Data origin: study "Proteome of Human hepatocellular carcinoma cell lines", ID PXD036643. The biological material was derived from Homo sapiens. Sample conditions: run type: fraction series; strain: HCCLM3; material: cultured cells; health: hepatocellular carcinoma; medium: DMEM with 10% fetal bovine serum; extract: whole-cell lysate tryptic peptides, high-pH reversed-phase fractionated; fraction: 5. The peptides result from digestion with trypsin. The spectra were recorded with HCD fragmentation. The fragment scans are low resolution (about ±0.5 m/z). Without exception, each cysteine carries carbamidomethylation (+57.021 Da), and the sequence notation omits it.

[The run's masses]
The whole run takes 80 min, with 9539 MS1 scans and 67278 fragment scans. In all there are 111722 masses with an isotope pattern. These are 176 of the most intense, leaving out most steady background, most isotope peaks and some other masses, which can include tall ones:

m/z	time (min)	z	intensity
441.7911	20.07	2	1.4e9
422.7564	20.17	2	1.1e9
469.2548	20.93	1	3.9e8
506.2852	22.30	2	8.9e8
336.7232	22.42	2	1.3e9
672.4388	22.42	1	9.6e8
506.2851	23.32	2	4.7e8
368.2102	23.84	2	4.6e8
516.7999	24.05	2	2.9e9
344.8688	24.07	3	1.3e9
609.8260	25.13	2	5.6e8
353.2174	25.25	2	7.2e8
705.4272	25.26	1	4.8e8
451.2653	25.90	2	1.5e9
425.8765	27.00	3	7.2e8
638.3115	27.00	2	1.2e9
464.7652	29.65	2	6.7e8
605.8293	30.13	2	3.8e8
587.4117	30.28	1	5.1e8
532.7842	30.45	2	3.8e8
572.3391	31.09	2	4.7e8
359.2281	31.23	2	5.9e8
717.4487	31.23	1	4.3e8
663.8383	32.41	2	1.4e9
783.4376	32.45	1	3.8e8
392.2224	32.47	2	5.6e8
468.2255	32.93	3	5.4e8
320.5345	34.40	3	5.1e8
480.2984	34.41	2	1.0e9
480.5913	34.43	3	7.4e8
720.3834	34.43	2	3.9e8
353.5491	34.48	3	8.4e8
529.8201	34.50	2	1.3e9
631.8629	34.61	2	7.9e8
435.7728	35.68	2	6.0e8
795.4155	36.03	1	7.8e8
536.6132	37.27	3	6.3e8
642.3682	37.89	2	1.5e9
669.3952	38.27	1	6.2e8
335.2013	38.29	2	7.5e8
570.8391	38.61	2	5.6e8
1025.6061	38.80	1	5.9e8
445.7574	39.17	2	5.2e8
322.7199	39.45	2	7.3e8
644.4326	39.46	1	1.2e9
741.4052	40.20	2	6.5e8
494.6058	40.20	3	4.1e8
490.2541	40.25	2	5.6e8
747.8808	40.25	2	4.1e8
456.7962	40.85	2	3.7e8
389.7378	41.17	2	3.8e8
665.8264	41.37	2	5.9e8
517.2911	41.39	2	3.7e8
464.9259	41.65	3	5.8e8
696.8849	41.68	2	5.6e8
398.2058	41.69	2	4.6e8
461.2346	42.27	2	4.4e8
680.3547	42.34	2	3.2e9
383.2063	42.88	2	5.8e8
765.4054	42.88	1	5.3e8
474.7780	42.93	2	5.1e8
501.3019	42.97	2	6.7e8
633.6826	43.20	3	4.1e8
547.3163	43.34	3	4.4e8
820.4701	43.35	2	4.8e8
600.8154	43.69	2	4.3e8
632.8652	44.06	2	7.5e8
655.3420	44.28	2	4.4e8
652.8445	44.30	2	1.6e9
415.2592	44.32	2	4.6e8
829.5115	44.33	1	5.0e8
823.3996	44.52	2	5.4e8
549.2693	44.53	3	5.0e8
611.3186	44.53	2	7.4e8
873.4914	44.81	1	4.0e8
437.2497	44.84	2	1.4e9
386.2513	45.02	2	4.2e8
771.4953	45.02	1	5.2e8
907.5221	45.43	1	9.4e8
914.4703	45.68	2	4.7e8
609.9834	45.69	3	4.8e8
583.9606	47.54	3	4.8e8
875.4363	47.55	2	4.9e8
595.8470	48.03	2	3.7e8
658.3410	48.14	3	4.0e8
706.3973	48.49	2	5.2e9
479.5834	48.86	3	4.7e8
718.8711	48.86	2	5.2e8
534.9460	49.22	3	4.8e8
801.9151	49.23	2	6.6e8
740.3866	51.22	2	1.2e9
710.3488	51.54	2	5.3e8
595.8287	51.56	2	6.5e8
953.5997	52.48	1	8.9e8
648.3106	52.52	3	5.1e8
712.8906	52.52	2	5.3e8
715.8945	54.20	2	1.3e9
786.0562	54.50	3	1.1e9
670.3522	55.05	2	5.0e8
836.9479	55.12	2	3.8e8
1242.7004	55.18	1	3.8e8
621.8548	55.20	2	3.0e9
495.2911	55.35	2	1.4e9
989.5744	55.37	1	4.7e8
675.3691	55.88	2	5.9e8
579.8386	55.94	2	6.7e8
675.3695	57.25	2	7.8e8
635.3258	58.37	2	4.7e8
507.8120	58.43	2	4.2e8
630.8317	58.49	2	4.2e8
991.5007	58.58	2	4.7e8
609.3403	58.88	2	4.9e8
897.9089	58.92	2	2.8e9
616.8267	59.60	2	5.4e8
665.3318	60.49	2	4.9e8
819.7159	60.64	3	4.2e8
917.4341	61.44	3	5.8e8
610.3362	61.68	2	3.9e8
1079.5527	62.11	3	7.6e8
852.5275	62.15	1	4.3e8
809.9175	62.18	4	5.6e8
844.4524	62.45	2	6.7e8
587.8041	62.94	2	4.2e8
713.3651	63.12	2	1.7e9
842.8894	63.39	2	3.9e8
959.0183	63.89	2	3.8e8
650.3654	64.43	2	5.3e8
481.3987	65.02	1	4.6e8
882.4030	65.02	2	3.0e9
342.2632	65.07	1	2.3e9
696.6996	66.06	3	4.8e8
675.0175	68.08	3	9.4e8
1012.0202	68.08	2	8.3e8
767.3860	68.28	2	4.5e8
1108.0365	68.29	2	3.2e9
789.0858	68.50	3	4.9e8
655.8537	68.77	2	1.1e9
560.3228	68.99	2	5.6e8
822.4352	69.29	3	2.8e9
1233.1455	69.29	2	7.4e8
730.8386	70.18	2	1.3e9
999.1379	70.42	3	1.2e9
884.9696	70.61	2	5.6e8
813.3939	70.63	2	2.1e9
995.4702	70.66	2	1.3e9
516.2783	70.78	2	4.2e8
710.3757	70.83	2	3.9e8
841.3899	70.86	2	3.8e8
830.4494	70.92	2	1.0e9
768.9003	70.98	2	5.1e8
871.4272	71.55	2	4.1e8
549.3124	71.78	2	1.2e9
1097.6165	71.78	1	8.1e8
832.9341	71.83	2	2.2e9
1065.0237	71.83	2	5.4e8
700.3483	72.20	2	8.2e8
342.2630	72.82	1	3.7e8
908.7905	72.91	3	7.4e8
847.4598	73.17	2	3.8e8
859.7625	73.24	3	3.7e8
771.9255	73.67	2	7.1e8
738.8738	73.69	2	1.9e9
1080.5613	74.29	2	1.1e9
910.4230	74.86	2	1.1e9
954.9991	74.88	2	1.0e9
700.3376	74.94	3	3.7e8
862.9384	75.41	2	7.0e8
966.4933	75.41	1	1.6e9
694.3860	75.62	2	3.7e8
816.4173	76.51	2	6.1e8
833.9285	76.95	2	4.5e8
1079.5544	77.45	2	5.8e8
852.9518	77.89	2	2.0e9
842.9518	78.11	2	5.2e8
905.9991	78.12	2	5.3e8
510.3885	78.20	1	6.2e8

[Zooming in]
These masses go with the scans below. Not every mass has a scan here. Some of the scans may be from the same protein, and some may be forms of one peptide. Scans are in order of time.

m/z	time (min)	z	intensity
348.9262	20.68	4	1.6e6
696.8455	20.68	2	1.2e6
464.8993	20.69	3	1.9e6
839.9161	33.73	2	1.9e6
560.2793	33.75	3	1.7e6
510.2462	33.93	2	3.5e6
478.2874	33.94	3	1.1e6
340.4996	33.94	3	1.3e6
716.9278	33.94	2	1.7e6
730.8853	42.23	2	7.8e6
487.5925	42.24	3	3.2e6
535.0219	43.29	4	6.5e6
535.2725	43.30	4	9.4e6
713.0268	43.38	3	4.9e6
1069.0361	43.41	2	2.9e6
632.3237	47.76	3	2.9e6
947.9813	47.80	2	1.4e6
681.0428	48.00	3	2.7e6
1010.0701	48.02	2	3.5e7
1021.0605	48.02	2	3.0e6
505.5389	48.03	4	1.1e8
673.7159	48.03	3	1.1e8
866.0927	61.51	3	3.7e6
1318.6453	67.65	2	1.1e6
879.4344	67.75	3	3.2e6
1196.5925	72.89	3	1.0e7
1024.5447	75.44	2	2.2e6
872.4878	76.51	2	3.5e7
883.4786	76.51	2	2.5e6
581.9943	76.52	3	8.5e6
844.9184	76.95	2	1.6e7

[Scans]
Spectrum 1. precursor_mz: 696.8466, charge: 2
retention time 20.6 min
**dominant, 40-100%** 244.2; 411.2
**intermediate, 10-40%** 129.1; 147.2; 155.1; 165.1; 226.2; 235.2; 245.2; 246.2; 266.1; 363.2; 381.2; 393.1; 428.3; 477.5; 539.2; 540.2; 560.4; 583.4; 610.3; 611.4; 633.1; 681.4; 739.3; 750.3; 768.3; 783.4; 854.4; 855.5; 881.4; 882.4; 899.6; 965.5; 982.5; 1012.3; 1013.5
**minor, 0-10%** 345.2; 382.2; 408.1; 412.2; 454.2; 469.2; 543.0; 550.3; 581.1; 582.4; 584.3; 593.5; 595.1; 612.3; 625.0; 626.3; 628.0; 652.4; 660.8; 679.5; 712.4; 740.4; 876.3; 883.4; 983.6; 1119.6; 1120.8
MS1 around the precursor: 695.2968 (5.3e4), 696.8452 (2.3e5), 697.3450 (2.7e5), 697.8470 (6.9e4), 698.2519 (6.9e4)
Assigned peaks: {"y2": 244.2, "b3": 411.2, "a2": 246.2, "b8-H2O": 881.4, "y2-H2O": 226.2, "y8": 854.4, "y3": 381.2, "y10^2+": 560.4, "b9": 1012.3, "b5": 610.3, "b4": 539.2, "y1-H2O": 129.1, "b7": 768.3, "b6": 681.4, "y9": 982.5, "y7": 783.4, "b9 13C": 1013.5, "b3-H2O": 393.1, "b8-H2O 13C": 882.4, "y1": 147.2, "y3-H2O": 363.2, "b7-H2O": 750.3, "y8 13C": 855.5, "b3 13C": 412.2, "y6": 712.4, "y10": 1119.6, "y9 13C": 983.6, "a5": 582.4}
First choice: CLHQAASMIHPK
Conf.: 0.99

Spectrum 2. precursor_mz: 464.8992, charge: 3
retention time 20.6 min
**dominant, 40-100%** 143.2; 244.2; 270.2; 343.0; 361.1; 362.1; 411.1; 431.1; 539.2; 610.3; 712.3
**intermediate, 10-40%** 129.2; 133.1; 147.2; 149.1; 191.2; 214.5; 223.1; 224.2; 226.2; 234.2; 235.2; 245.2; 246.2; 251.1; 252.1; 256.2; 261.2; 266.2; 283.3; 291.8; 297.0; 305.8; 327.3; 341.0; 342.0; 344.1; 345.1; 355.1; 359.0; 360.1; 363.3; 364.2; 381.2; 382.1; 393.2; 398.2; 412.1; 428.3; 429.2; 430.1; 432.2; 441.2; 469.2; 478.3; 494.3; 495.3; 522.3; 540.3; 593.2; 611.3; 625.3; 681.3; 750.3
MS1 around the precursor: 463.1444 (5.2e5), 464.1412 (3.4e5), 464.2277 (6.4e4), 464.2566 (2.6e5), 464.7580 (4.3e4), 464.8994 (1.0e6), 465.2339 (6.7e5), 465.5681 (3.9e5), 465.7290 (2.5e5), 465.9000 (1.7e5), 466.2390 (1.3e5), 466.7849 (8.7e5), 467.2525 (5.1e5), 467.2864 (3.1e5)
The same neutral mass as scan 1, in a different charge state and at about the same time. The peaks in common include that scan's b3, b4, b5, b6, y1, y2, y3 and y6.
Assigned peaks: {"y2": 244.2, "b3": 411.1, "b4^2+": 270.2, "b5": 610.3, "y6": 712.3, "b4": 539.2, "y3": 381.2, "y4": 494.3, "y2-H2O": 226.2, "b5^2+": 305.8, "y1": 147.2, "b4 13C": 540.3, "b6": 681.3, "b4-NH3": 522.3, "y3^2+": 191.2, "b3-H2O": 393.2, "b7-H2O": 750.3, "b3 13C": 412.1, "y5": 625.3}
First choice: CLHQAASMIHPK
Conf.: 0.99

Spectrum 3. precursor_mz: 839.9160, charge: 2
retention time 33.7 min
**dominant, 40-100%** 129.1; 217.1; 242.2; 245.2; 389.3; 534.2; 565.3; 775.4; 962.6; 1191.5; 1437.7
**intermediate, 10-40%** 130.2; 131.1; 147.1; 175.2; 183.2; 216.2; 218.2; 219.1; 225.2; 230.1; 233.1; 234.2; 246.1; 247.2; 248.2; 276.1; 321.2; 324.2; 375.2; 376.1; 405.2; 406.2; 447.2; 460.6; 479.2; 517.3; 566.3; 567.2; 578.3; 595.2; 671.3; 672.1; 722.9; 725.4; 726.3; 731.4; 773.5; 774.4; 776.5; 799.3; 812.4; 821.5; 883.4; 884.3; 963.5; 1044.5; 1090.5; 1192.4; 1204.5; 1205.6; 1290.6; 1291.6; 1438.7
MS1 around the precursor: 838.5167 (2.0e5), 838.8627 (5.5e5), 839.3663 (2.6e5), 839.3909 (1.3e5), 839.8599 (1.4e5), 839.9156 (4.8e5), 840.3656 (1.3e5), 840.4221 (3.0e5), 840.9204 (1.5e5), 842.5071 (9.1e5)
Assigned peaks: {"b2": 242.2, "y10": 1191.5, "y8": 962.6, "b3": 389.3, "y5": 534.2, "y12": 1437.7, "y7": 799.3, "y6": 671.3, "y11": 1290.6, "y9": 1090.5, "b2-NH3": 225.2, "y1": 175.2, "y10 13C": 1192.4, "y4": 447.2, "y12 13C": 1438.7, "y6 13C": 672.1, "y8 13C": 963.5, "y5-NH3": 517.3, "y11 13C": 1291.6}
First choice: IQFVTQYQHSSGQR
Conf.: 0.99

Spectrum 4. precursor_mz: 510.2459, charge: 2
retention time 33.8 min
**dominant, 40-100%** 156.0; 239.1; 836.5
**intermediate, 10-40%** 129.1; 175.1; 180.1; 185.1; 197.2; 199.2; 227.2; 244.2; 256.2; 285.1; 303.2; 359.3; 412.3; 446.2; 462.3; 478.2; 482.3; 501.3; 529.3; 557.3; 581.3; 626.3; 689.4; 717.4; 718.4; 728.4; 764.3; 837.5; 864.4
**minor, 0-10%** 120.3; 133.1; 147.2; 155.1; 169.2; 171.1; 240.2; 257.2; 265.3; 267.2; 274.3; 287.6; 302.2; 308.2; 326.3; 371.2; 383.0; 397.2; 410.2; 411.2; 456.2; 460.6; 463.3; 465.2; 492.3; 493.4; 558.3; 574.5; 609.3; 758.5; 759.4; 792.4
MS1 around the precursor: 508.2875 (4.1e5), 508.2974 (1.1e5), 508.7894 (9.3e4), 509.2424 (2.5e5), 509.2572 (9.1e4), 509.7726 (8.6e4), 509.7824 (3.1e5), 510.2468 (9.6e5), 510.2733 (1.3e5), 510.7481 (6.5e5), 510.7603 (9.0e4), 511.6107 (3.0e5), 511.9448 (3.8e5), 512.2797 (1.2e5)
Assigned peaks: {"a7": 836.5, "y1": 156.0, "b2-NH3": 239.1, "b6": 717.4, "b7": 864.4, "b2": 256.2, "a6": 689.4, "b5": 557.3, "y6": 764.3, "y2": 303.2, "a5": 529.3, "y2-H2O": 285.1, "p-H2O^2+": 501.3, "b6^2+": 359.3, "b6 13C": 718.4, "b4": 410.2, "b5 13C": 558.3}
First choice: VRPGFCFH
Conf.: 0.99

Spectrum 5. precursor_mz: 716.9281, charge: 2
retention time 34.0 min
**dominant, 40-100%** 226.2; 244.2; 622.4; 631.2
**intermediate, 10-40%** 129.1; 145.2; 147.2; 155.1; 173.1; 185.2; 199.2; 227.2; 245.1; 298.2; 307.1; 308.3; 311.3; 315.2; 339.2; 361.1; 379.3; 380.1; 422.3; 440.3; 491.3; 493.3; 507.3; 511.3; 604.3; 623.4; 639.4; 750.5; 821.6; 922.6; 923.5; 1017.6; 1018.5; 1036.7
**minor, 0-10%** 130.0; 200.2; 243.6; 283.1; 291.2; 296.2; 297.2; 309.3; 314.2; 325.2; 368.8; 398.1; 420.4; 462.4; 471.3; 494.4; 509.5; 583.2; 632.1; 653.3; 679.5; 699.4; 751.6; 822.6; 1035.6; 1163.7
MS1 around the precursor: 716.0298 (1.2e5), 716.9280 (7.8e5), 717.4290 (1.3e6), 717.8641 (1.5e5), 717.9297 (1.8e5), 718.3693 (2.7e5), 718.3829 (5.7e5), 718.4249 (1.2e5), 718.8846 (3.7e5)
Assigned peaks: {"y6": 622.4, "y2": 244.2, "y2-H2O": 226.2, "y13^2+": 631.2, "y6 13C": 623.4, "y9": 922.6, "y1-H2O": 129.1, "b2-H2O": 155.1, "y10-H2O": 1017.6, "y7": 750.5, "a2": 145.2, "b6-H2O": 493.3, "y1": 147.2, "y3-NH3": 298.2, "y3": 315.2, "y8": 821.6, "y5-H2O": 507.3, "b6": 511.3, "b2": 173.1, "y10": 1035.6, "y12": 1163.7, "y7 13C": 751.6, "y3-H2O": 297.2, "b5": 398.1, "b6-H2O 13C": 494.4}
First choice: TAPGALTAKPPLAPK
Conf.: 0.99

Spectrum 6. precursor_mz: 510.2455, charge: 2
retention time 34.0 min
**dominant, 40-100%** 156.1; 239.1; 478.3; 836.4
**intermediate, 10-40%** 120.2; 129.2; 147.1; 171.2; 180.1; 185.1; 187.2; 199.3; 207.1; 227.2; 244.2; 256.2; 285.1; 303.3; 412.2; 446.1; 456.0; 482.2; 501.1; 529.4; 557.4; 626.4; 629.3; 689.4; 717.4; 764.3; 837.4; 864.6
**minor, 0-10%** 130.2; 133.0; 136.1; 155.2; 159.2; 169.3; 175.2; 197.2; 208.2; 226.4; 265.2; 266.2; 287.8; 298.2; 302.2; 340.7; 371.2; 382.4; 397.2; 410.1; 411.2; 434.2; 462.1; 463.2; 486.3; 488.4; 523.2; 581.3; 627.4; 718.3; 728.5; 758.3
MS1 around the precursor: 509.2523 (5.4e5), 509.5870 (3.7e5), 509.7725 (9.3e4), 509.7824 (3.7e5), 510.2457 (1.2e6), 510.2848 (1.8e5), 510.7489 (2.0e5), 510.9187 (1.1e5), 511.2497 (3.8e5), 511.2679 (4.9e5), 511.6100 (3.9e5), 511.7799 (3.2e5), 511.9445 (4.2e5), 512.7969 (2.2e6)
Same precursor as scan 4 and at about the same time. Shared peaks include scan 4's b2, b4, b5, b6, b7, y1, y2 and y6.
Assigned peaks: {"a7": 836.4, "y1": 156.1, "b2-NH3": 239.1, "b6": 717.4, "a6": 689.4, "b7": 864.6, "b2": 256.2, "y6": 764.3, "b5": 557.4, "y2": 303.3, "a5": 529.4, "immonium F": 120.2, "y2-H2O": 285.1, "b6 13C": 718.3, "b4": 410.1}
First choice: VRPGFCFH
Conf.: 0.99

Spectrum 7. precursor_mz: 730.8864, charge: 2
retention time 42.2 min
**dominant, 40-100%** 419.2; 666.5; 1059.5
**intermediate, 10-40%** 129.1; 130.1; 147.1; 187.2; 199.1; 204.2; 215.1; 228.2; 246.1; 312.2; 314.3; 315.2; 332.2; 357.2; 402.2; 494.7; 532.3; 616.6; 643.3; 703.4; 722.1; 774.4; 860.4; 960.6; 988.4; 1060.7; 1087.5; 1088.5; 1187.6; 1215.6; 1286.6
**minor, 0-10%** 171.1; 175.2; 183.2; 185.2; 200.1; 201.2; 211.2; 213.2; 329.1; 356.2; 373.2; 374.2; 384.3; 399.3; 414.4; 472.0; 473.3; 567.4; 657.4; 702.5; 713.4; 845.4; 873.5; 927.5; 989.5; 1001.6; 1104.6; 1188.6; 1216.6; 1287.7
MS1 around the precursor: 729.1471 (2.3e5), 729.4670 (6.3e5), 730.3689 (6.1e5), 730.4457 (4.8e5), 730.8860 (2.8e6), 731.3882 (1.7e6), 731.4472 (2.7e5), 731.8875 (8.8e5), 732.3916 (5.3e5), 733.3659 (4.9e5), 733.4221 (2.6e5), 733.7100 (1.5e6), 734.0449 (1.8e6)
Assigned peaks: {"a9": 1059.5, "b8": 988.4, "a2": 187.2, "b9": 1087.5, "b10": 1215.6, "y1": 147.1, "a10": 1187.6, "a11": 1286.6, "y1-H2O": 129.1, "y2": 246.1, "b2": 215.1, "y3-NH3 or b6^2+": 357.2, "y2-H2O": 228.2, "b8^2+": 494.7, "b7": 860.4, "p-H2O^2+": 722.1, "b9 13C": 1088.5, "y3-H2O": 356.2, "b10 13C": 1216.6, "b6": 713.4, "y7": 845.4, "y3": 374.2, "b8 13C": 989.5, "y8": 1001.6, "y4": 473.3, "b3-NH3": 329.1}
First choice: DVMNRPFQVQVK
Conf.: 0.99

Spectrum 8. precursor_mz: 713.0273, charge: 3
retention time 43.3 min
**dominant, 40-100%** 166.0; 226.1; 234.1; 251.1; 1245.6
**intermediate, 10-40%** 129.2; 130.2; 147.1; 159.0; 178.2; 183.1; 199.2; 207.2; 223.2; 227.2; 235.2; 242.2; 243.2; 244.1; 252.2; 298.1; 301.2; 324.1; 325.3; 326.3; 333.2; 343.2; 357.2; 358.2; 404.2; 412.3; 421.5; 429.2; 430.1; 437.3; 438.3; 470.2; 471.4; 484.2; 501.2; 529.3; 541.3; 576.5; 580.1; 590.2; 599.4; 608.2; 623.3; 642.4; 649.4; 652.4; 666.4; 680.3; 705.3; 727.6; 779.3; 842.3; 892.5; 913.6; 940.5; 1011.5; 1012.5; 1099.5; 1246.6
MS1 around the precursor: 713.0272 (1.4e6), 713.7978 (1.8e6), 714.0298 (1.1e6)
Assigned peaks: {"b2": 251.1, "y11": 1245.6, "a2": 223.2, "b7": 779.3, "b3": 437.3, "y11 13C": 1246.6, "y9": 1011.5, "immonium W": 159.0, "y2": 333.2, "b6": 680.3, "y8": 940.5, "y1": 147.1, "b8": 892.5, "y11^2+": 623.3, "y3": 404.2, "y4": 541.3, "y5-H2O or a6": 652.4, "b11^2+": 599.4}
First choice: LHWGGEVIPHAAAQEHAWK
Conf.: 0.99

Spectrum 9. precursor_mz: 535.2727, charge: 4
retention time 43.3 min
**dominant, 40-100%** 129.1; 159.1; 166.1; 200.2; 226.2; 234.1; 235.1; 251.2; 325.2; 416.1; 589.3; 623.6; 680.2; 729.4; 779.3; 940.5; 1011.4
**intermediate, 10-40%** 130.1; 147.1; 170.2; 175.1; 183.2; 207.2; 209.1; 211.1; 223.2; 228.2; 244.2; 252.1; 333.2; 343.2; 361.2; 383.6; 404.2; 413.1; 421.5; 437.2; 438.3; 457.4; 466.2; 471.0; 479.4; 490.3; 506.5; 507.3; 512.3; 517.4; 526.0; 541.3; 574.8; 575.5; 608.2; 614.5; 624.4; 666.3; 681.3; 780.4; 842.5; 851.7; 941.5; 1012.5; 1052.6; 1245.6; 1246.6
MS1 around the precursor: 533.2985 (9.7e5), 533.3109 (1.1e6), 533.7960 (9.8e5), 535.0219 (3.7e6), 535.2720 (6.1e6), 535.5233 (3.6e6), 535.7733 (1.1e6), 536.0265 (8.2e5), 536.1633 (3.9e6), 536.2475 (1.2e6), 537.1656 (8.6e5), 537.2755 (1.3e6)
Assigned peaks: {"b2": 251.2, "y11^2+": 623.6, "y1-H2O": 129.1, "immonium W": 159.1, "y13^2+": 729.4, "b6": 680.2, "y11^3+": 416.1, "y9": 1011.4, "b7": 779.3, "y8": 940.5, "b14^3+": 490.3, "a2": 223.2, "y10^2+": 574.8, "y10^3+": 383.6, "y2": 333.2, "y4": 541.3, "y3": 404.2, "b3": 437.2, "y9^2+": 506.5, "y8^2+": 471.0, "y1": 147.1, "b6 13C": 681.3, "y11": 1245.6, "y8 13C": 941.5, "y11-H2O^2+": 614.5}
First choice: LHWGGEVIPHAAAQEHAWK with an M+1 precursor
Conf.: 0.99

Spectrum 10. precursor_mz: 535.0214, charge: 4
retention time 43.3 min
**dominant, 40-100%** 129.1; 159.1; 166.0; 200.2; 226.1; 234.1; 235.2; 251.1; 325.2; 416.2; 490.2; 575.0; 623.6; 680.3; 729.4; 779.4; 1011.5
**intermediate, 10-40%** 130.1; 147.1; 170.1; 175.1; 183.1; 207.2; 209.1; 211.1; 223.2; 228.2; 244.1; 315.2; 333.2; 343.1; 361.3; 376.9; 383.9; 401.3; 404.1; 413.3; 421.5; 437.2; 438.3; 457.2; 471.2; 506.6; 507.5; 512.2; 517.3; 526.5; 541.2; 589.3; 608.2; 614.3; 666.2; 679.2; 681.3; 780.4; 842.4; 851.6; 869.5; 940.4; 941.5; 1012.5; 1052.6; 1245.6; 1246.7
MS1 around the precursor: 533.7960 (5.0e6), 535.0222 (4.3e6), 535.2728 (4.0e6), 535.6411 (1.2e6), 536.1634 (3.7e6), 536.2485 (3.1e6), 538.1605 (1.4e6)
Same neutral mass as scan 8, in a different charge state and at about the same time. Shared peaks include that scan's y1, y2, y3, y4, y8, y9, y11 and y11^2+.
Assigned peaks: {"b2": 251.1, "y11^2+": 623.6, "y10^2+": 575.0, "y13^2+": 729.4, "b6 or y12^2+": 680.3, "y11^3+": 416.2, "y1-H2O": 129.1, "immonium W": 159.1, "b14^3+": 490.2, "b7": 779.4, "y9": 1011.5, "y8": 940.4, "b3": 437.2, "y2": 333.2, "a2": 223.2, "y3": 404.1, "y8 13C": 941.5, "y9^2+": 506.6, "y7": 869.5, "y10^3+": 383.9, "y11": 1245.6, "y4": 541.2, "y1": 147.1, "y11 13C": 1246.7, "y2-H2O": 315.2, "y11-H2O^2+": 614.3}
First choice: LHWGGEVIPHAAAQEHAWK
Conf.: 0.99

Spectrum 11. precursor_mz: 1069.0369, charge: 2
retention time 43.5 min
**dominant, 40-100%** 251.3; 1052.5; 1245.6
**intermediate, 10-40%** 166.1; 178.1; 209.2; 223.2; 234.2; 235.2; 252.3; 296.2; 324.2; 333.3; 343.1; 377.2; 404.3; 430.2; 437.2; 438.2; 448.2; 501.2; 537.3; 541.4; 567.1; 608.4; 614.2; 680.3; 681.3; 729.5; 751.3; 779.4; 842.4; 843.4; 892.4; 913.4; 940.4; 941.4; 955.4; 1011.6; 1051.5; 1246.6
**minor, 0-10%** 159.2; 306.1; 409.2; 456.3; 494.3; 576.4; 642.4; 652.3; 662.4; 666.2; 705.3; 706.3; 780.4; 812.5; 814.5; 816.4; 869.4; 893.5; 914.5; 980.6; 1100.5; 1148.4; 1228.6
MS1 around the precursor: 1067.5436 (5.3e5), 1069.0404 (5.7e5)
Same neutral mass as scan 8, at another charge and at about the same time. Recurring here: that scan's b7, b8, y2, y3, y4, y8, y9 and y11.
Assigned peaks: {"b2": 251.3, "y11": 1245.6, "b3": 437.2, "y11 13C": 1246.6, "b7": 779.4, "b6": 680.3, "a2": 223.2, "a7": 751.3, "y13^2+": 729.5, "b8": 892.4, "y3": 404.3, "y8": 940.4, "y2": 333.3, "y4": 541.4, "y9": 1011.6, "b6 13C": 681.3, "a3": 409.2, "y7": 869.4, "b8 13C": 893.5, "immonium W": 159.2, "a6 or y5-H2O": 652.3, "y11-NH3": 1228.6, "b6-H2O": 662.4, "y10": 1148.4, "b4": 494.3}
First choice: LHWGGEVIPHAAAQEHAWK
Conf.: 0.99

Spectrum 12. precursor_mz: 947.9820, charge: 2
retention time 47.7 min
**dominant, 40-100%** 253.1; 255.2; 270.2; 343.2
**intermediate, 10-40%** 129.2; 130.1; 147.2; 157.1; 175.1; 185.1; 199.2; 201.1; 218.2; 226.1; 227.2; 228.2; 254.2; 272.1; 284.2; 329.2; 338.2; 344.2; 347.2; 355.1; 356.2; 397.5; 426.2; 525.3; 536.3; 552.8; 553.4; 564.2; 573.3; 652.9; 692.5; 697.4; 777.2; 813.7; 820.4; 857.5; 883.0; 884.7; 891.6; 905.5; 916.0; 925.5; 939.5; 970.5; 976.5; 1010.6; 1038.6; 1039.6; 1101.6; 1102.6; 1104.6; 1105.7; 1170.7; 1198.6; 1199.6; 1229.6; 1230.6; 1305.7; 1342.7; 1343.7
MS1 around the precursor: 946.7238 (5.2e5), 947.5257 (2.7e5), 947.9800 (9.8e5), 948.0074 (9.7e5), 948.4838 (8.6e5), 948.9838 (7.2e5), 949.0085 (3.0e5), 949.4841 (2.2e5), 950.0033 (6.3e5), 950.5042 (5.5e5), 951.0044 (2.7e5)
Assigned peaks: {"b2-NH3": 253.1, "y2-NH3": 255.2, "b2": 270.2, "y3": 343.2, "y6": 697.4, "b5": 553.4, "y1": 175.1, "y2": 272.1, "y14^2+": 813.7, "b5-NH3": 536.3, "a5": 525.3, "y9": 1101.6, "y7": 857.5, "y11 13C": 1343.7, "y8": 970.5, "y11": 1342.7, "b9": 1038.6, "a10": 1170.7, "b8": 925.5, "b10": 1198.6, "y10": 1229.6, "y9 13C": 1102.6, "a9": 1010.6, "y15^2+": 891.6, "b9 13C": 1039.6, "y1-H2O": 157.1, "y10 13C": 1230.6}
First choice: IRPGELQMLCPQEAPR
Conf.: 0.99

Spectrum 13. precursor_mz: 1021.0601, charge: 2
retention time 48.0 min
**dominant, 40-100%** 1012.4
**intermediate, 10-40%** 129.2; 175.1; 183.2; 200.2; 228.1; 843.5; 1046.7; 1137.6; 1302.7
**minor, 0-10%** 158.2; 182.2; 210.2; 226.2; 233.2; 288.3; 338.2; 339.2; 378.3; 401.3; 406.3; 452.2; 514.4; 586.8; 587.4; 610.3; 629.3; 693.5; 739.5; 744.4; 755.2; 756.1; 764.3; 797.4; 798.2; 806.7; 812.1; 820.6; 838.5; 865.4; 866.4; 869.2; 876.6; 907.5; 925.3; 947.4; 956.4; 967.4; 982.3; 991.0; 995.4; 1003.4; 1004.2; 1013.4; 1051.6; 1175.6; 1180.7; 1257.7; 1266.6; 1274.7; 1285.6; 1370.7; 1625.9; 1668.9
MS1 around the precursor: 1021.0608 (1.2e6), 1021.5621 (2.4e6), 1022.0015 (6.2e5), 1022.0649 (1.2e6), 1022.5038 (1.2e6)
Assigned peaks: {"p-H2O^2+": 1012.4, "y1": 175.1, "a2": 200.2, "y9": 1046.7, "y14^2+": 843.5, "b2": 228.1, "b11": 1302.7, "a10": 1137.6, "a11": 1274.7, "b8": 995.4, "y6": 739.5, "b7": 866.4, "a8": 967.4, "y10": 1175.6, "y15^2+": 907.5, "b11-NH3": 1285.6, "a7": 838.5, "b3-NH3": 339.2, "y2": 288.3, "b3-H2O": 338.2, "b2-H2O": 210.2, "y3": 401.3, "y14-NH3": 1668.9, "y4": 514.4, "y7": 876.6, "y1-NH3": 158.2}
First choice: QVKPYVEEGLHPQIIIR plus a sodium ion in place of a proton (+21.982 Da), site not determined
Conf.: 0.90

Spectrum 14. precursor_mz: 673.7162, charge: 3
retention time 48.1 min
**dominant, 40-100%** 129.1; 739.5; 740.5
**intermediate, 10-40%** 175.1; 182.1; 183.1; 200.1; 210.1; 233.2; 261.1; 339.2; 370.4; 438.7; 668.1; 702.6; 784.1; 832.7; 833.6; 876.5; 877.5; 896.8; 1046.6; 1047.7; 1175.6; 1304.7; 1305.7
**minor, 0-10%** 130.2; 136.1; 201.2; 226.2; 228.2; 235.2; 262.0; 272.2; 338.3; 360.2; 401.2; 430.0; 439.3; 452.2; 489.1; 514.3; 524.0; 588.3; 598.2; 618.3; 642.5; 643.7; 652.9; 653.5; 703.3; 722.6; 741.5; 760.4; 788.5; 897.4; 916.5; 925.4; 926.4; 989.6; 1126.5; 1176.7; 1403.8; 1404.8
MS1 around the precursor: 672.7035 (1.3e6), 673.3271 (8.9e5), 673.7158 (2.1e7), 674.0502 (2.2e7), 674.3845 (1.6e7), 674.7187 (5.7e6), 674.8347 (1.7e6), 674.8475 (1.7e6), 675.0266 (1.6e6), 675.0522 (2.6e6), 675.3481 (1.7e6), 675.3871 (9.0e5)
Against scan 13, this peptide measures about 21.98 Da lighter. The peaks in common include scan 13's b2, y1, y3, y4, y6, y7, y9 and y10. Shifted by that mass, divided by the ion's charge: scan 13's y14^2+ to 832.7, y15^2+ to 896.8.
Assigned peaks: {"y6": 739.5, "y6 13C": 740.5, "y14^2+": 832.7, "y7": 876.5, "a2": 200.1, "b2-H2O": 210.1, "y9": 1046.6, "y6^2+": 370.4, "p-H2O^3+": 668.1, "y12^2+": 702.6, "y7 13C": 877.5, "y1": 175.1, "y11": 1304.7, "y11 13C": 1305.7, "y10": 1175.6, "y9 13C": 1047.7, "y13^2+": 784.1, "y15^2+": 896.8, "b3-NH3": 339.2, "y7^2+": 438.7, "y5": 642.5, "y4": 514.3, "y10 13C": 1176.7, "b2": 228.2, "y12": 1403.8, "b3-H2O": 338.3, "y3": 401.2, "b10-NH3": 1126.5, "y12 13C": 1404.8, "y11^2+": 652.9, "immonium Y": 136.1, "y8": 989.6, "y9^2+": 524.0}
First choice: QVKPYVEEGLHPQIIIR
Conf.: 0.99

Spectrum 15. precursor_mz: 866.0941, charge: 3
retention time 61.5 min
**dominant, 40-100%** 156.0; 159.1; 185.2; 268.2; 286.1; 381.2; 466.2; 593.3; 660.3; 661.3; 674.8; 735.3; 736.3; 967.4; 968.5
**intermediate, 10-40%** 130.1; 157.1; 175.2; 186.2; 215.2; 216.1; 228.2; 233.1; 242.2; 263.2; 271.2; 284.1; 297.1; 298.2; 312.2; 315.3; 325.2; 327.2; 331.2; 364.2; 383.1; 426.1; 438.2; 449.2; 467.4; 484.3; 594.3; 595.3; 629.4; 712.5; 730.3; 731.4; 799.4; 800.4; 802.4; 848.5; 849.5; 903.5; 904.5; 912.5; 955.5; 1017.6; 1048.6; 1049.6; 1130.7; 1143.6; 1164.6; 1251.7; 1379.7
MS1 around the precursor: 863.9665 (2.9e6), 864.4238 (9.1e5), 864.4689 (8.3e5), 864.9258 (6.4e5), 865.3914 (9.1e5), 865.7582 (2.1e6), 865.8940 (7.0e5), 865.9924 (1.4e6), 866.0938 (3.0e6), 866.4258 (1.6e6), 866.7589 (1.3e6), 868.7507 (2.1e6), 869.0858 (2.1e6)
Assigned peaks: {"y13^2+": 674.8, "y4^2+": 268.2, "a1": 130.1, "b6": 730.3, "b2": 271.2, "y20^2+": 1048.6, "y12": 1251.7, "b6-H2O": 712.5, "y1": 175.2}
First choice: [Acetyl]-DIVMTQAVFSNPVTLGTSASISCR
Conf.: 0.65
Alternative assignments: other 0.35

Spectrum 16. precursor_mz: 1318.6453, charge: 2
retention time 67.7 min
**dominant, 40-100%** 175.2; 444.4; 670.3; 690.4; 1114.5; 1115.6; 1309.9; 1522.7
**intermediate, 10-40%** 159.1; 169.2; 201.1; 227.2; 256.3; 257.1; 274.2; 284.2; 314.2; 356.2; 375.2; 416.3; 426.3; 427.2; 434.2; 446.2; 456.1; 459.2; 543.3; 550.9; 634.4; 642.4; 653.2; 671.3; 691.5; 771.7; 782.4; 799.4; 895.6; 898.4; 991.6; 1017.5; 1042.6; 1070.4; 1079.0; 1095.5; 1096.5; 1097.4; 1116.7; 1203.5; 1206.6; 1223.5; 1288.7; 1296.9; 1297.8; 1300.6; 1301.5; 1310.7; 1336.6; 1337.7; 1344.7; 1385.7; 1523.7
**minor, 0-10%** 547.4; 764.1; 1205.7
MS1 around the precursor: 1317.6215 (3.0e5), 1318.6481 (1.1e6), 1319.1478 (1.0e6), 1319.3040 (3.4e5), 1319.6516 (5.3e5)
Assigned peaks: {"b10": 1114.5, "p-H2O^2+": 1309.9, "b10 13C": 1115.6, "y1": 175.2, "y13": 1522.7, "b4": 444.4, "b6": 670.3, "b11": 1300.6, "b6 13C": 671.3, "y8": 895.6, "y12": 1336.6, "y11": 1223.5, "b7": 799.4, "y13 13C": 1523.7, "y2": 274.2, "y10": 1095.5, "b4-NH3": 427.2, "b11 13C": 1301.5, "y2-NH3": 257.1, "immonium W": 159.1, "b4-H2O": 426.3, "b2": 201.1, "a12": 1385.7, "a4": 416.3, "y2-H2O": 256.3, "a6": 642.4, "y6": 634.4, "y12 13C": 1337.7, "b8": 898.4, "y3": 375.2, "y4": 446.2, "b7-NH3": 782.4, "b6-NH3": 653.2, "y5": 547.4}
First choice: LSSRPEEVTDWLQAENFSTATVR
Conf.: 0.99

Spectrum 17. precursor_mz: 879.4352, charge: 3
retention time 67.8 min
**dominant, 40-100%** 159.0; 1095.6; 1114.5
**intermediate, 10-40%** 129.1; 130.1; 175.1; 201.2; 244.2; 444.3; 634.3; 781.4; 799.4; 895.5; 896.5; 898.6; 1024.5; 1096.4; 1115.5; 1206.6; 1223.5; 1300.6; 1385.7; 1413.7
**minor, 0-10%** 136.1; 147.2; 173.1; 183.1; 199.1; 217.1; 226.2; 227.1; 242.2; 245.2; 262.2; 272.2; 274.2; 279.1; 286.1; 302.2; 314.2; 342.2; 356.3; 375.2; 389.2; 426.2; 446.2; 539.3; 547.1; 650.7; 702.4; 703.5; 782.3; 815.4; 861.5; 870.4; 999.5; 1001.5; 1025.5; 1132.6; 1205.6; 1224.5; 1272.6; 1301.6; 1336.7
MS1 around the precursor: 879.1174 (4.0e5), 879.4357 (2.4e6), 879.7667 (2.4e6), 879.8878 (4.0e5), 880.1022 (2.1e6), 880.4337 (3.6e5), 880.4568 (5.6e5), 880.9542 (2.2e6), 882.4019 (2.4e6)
The same neutral mass as scan 16, at another charge and at about the same time. Shared peaks include scan 16's y3, y4, y5, y6, y8, y10, y11 and y12.
Assigned peaks: {"b10": 1114.5, "immonium W": 159.0, "y10": 1095.6, "y9": 1024.5, "y11": 1223.5, "b10 13C": 1115.5, "y8": 895.5, "y6": 634.3, "b11": 1300.6, "y1": 175.1, "b7": 799.4, "y7": 781.4, "y11-NH3": 1206.6, "b2": 201.2, "y10 13C": 1096.4, "b8": 898.6, "b12": 1413.7, "b4": 444.3, "y8 13C": 896.5, "y2 or y5^2+": 274.2, "y3": 375.2, "b2-H2O": 183.1, "y11 13C": 1224.5, "y15^2+ or a8": 870.4, "y9 13C": 1025.5, "a2": 173.1, "y5": 547.1, "y11-H2O": 1205.6, "b9": 999.5, "y4": 446.2, "b11^2+": 650.7, "b11 13C": 1301.6, "y12": 1336.7, "b4-H2O": 426.2}
First choice: LSSRPEEVTDWLQAENFSTATVR
Conf.: 0.99

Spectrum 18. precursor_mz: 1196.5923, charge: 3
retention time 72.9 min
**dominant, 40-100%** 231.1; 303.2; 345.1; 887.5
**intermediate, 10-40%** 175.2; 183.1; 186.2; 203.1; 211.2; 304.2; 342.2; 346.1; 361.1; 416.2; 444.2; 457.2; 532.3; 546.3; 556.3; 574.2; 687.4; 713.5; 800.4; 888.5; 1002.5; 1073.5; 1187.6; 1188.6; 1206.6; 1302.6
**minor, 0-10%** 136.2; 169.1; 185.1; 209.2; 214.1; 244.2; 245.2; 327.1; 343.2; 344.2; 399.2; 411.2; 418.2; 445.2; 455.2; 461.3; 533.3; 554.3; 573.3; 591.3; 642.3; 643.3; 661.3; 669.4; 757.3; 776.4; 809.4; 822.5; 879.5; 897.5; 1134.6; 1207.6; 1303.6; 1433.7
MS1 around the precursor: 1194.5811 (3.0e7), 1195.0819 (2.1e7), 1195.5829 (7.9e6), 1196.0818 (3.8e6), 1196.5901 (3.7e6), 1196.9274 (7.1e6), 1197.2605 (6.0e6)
Assigned peaks: {"y2": 303.2, "b3": 345.1, "y8": 887.5, "b2": 231.1, "y1": 175.2, "y11": 1187.6, "y6": 713.5, "b4": 444.2, "a2": 203.1, "a4": 416.2, "y8 13C": 888.5, "y12": 1302.6, "y9": 1002.5, "b5-NH3": 574.2, "y7": 800.4, "y11 13C": 1188.6, "y10": 1073.5, "y13": 1433.7, "immonium Y": 136.2, "y3": 418.2, "b5-H2O": 573.3, "b5": 591.3, "b3-H2O": 327.1, "y15^2+": 822.5, "y12 13C": 1303.6, "b4 13C": 445.2}
First choice: TENVFVDEPLIHATTYIPLMDNADSSPVVDKR with an M+1 precursor
Conf.: 0.90

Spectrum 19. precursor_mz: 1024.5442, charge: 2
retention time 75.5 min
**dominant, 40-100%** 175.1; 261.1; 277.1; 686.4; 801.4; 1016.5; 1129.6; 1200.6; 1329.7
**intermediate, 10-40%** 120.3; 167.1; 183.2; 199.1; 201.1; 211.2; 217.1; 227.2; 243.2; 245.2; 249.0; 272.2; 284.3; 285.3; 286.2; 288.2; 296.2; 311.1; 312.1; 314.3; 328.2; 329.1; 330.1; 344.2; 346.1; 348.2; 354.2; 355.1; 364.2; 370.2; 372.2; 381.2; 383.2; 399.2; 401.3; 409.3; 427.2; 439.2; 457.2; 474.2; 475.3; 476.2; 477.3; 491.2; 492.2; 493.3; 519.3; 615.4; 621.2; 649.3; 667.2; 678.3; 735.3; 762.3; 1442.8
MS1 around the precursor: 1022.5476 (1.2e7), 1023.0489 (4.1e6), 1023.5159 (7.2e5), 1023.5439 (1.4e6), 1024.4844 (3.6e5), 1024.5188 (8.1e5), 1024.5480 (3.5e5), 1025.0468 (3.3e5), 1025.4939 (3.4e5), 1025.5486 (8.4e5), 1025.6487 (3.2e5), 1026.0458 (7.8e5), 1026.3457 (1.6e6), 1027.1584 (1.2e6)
Assigned peaks: {"y6": 686.4, "y9": 1016.5, "y1": 175.1, "b2": 277.1, "y7": 801.4, "y10": 1129.6, "y12": 1329.7, "y11": 1200.6, "b3": 364.2, "b3-H2O": 346.1, "y2": 288.2, "a2": 249.0, "b4": 493.3, "y3": 401.3, "y13": 1442.8, "y3-H2O": 383.2}
First choice: FESEILEAISQN[Deamidated]SVVIIR
Conf.: 0.98

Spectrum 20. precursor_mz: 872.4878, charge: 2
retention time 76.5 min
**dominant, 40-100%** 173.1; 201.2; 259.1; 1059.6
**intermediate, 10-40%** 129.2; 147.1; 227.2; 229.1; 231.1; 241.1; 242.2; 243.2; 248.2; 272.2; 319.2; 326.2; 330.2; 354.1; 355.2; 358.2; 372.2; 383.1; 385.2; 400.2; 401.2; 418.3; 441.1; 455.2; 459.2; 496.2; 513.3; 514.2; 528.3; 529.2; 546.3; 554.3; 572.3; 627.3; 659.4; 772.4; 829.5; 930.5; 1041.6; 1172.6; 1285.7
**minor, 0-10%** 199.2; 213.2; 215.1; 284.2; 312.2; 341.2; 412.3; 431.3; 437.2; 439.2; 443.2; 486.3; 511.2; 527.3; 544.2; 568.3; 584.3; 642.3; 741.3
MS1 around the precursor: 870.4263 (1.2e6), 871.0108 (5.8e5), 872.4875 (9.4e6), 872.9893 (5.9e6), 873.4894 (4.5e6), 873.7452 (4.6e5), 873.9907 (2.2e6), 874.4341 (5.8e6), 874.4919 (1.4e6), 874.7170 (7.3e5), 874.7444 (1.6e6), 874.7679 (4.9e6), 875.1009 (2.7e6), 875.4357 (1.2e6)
Assigned peaks: {"a2": 173.1, "b2": 201.2, "y10": 1059.6, "b4": 459.2, "y9": 930.5, "b3": 330.2, "y11": 1172.6, "y4": 418.3, "y8": 829.5, "y5": 546.3, "y3": 319.2, "y6": 659.4, "y2": 248.2, "y5-NH3": 529.2, "b4-H2O": 441.1, "b5-H2O": 554.3, "y5-H2O": 528.3, "y4-NH3": 401.2, "y1": 147.1, "y2-NH3": 231.1, "y7": 772.4, "y12": 1285.7, "y4-H2O": 400.2, "b5": 572.3, "y10-H2O": 1041.6, "b3-H2O": 312.2, "a4": 431.3, "a5": 544.2, "y6-NH3": 642.3}
First choice: TVEELLETGLIQVATK
Conf.: 0.99

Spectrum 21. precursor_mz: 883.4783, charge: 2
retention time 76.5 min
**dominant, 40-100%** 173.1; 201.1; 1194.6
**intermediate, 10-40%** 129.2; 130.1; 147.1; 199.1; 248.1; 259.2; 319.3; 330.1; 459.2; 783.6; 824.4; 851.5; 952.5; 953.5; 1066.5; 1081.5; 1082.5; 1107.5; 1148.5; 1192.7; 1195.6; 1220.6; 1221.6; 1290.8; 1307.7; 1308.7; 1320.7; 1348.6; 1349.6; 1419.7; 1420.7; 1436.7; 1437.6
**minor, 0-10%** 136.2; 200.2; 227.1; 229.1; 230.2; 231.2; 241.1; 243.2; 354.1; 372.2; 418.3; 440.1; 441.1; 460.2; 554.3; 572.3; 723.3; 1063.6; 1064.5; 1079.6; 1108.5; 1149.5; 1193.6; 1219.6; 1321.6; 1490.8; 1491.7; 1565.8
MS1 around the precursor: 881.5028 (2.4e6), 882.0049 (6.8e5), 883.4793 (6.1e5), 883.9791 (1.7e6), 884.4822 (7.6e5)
Assigned peaks: none made
First choice: unidentified

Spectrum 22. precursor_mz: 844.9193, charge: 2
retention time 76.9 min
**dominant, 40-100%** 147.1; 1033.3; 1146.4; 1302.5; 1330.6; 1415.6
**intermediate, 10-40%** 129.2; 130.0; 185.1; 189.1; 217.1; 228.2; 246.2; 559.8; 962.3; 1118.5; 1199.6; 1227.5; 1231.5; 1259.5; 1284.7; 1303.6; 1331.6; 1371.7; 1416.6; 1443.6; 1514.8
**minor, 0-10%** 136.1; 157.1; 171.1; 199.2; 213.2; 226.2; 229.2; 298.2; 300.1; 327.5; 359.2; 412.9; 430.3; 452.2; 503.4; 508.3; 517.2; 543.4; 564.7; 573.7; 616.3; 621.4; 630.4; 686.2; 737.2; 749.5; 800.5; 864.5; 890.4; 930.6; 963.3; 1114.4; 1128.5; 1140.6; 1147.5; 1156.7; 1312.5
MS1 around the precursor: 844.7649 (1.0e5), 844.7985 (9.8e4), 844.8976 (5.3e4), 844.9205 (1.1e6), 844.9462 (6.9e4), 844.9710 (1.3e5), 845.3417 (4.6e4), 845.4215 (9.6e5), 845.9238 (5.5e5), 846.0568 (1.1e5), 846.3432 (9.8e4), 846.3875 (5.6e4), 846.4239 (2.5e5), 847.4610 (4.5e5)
Assigned peaks: {"b13": 1330.6, "b11": 1146.4, "a14": 1415.6, "b10": 1033.3, "y1": 147.1, "y2": 246.2, "b9": 962.3, "b12": 1259.5, "b14": 1443.6, "y1-H2O": 129.2, "b2": 217.1, "a2": 189.1, "y12": 1284.7, "y13": 1371.7, "b13 13C": 1331.6, "y11": 1227.5, "y2-H2O": 228.2, "a15": 1514.8, "y3": 359.2, "b3-H2O": 300.1, "b11 13C": 1147.5, "y4": 430.3, "b9 13C": 963.3, "b13-H2O": 1312.5, "b11-H2O": 1128.5, "y10": 1140.6, "y5": 543.4, "y8": 864.5}
First choice: SETSGSFEDALLAIVK and a sodium ion in place of a proton (+21.982 Da), position not fixed by the fragments
Conf.: 0.90

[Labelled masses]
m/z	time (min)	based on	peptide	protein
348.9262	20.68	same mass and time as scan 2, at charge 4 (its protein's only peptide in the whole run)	CLHQAASMIHPK	CNOT10 (rests on one peptide)
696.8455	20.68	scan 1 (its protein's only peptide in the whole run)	CLHQAASMIHPK	CNOT10 (rests on one peptide)
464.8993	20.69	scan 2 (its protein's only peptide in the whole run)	CLHQAASMIHPK	CNOT10 (rests on one peptide)
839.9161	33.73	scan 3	IQFVTQYQHSSGQR	SEC23A
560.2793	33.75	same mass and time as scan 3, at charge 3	IQFVTQYQHSSGQR	SEC23A
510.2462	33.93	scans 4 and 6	VRPGFCFH	DHX9
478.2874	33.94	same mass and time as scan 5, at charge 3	TAPGALTAKPPLAPK	TBC1D10B
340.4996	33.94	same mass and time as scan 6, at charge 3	VRPGFCFH	DHX9
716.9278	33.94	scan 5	TAPGALTAKPPLAPK	TBC1D10B
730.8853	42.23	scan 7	DVMNRPFQVQVK	BAAT
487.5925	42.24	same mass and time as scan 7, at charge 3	DVMNRPFQVQVK	BAAT
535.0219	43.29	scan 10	LHWGGEVIPHAAAQEHAWK	BAAT
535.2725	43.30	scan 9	LHWGGEVIPHAAAQEHAWK with an M+1 precursor	BAAT
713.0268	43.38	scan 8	LHWGGEVIPHAAAQEHAWK	BAAT
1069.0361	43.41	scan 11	LHWGGEVIPHAAAQEHAWK	BAAT
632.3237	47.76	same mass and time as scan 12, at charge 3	IRPGELQMLCPQEAPR	EPS8L3
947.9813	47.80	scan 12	IRPGELQMLCPQEAPR	EPS8L3
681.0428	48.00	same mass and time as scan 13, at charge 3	QVKPYVEEGLHPQIIIR plus a sodium ion in place of a proton (+21.982 Da), site not determined	CCT7
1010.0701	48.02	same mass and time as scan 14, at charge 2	QVKPYVEEGLHPQIIIR	CCT7
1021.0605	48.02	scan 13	QVKPYVEEGLHPQIIIR and a sodium ion in place of a proton (+21.982 Da), position not fixed by the fragments	CCT7
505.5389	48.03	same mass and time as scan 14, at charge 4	QVKPYVEEGLHPQIIIR	CCT7
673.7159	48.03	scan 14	QVKPYVEEGLHPQIIIR	CCT7
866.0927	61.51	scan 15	[Acetyl]-DIVMTQAVFSNPVTLGTSASISCR (uncertain)	-
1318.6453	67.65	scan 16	LSSRPEEVTDWLQAENFSTATVR	EPS8L3
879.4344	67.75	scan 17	LSSRPEEVTDWLQAENFSTATVR	EPS8L3
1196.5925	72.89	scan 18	TENVFVDEPLIHATTYIPLMDNADSSPVVDKR with an M+1 precursor	KTN1
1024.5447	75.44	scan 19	FESEILEAISQN[Deamidated]SVVIIR	DHX9
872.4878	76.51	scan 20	TVEELLETGLIQVATK	KTN1
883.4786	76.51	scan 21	unknown	-
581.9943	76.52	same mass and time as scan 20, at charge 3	TVEELLETGLIQVATK	KTN1
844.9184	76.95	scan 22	SETSGSFEDALLAIVK and a sodium ion in place of a proton (+21.982 Da), position not fixed by the fragments	ANXA4

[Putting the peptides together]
- Scans 4, 6 and 19: 2 peptides of ATP-dependent RNA helicase A (DHX9, Q08211). These scans cover residues 393-410 and 768-775 of its 1270 residues.
- Scans 7, 8, 9, 10 and 11: 2 peptides of Bile acid-CoA:amino acid N-acyltransferase (BAAT, Q14032). These scans cover residues 95-106 and 382-400 of its 418 residues.
- Scans 12, 16 and 17: 2 peptides of Epidermal growth factor receptor kinase substrate 8-like protein 3 (EPS8L3, Q8TE67). These scans cover residues 527-549 and 562-577 of its 593 residues.
- Scans 18 and 20: 2 peptides of Kinectin (KTN1, Q86UP2). These scans cover residues 218-249 and 746-761 of its 1357 residues.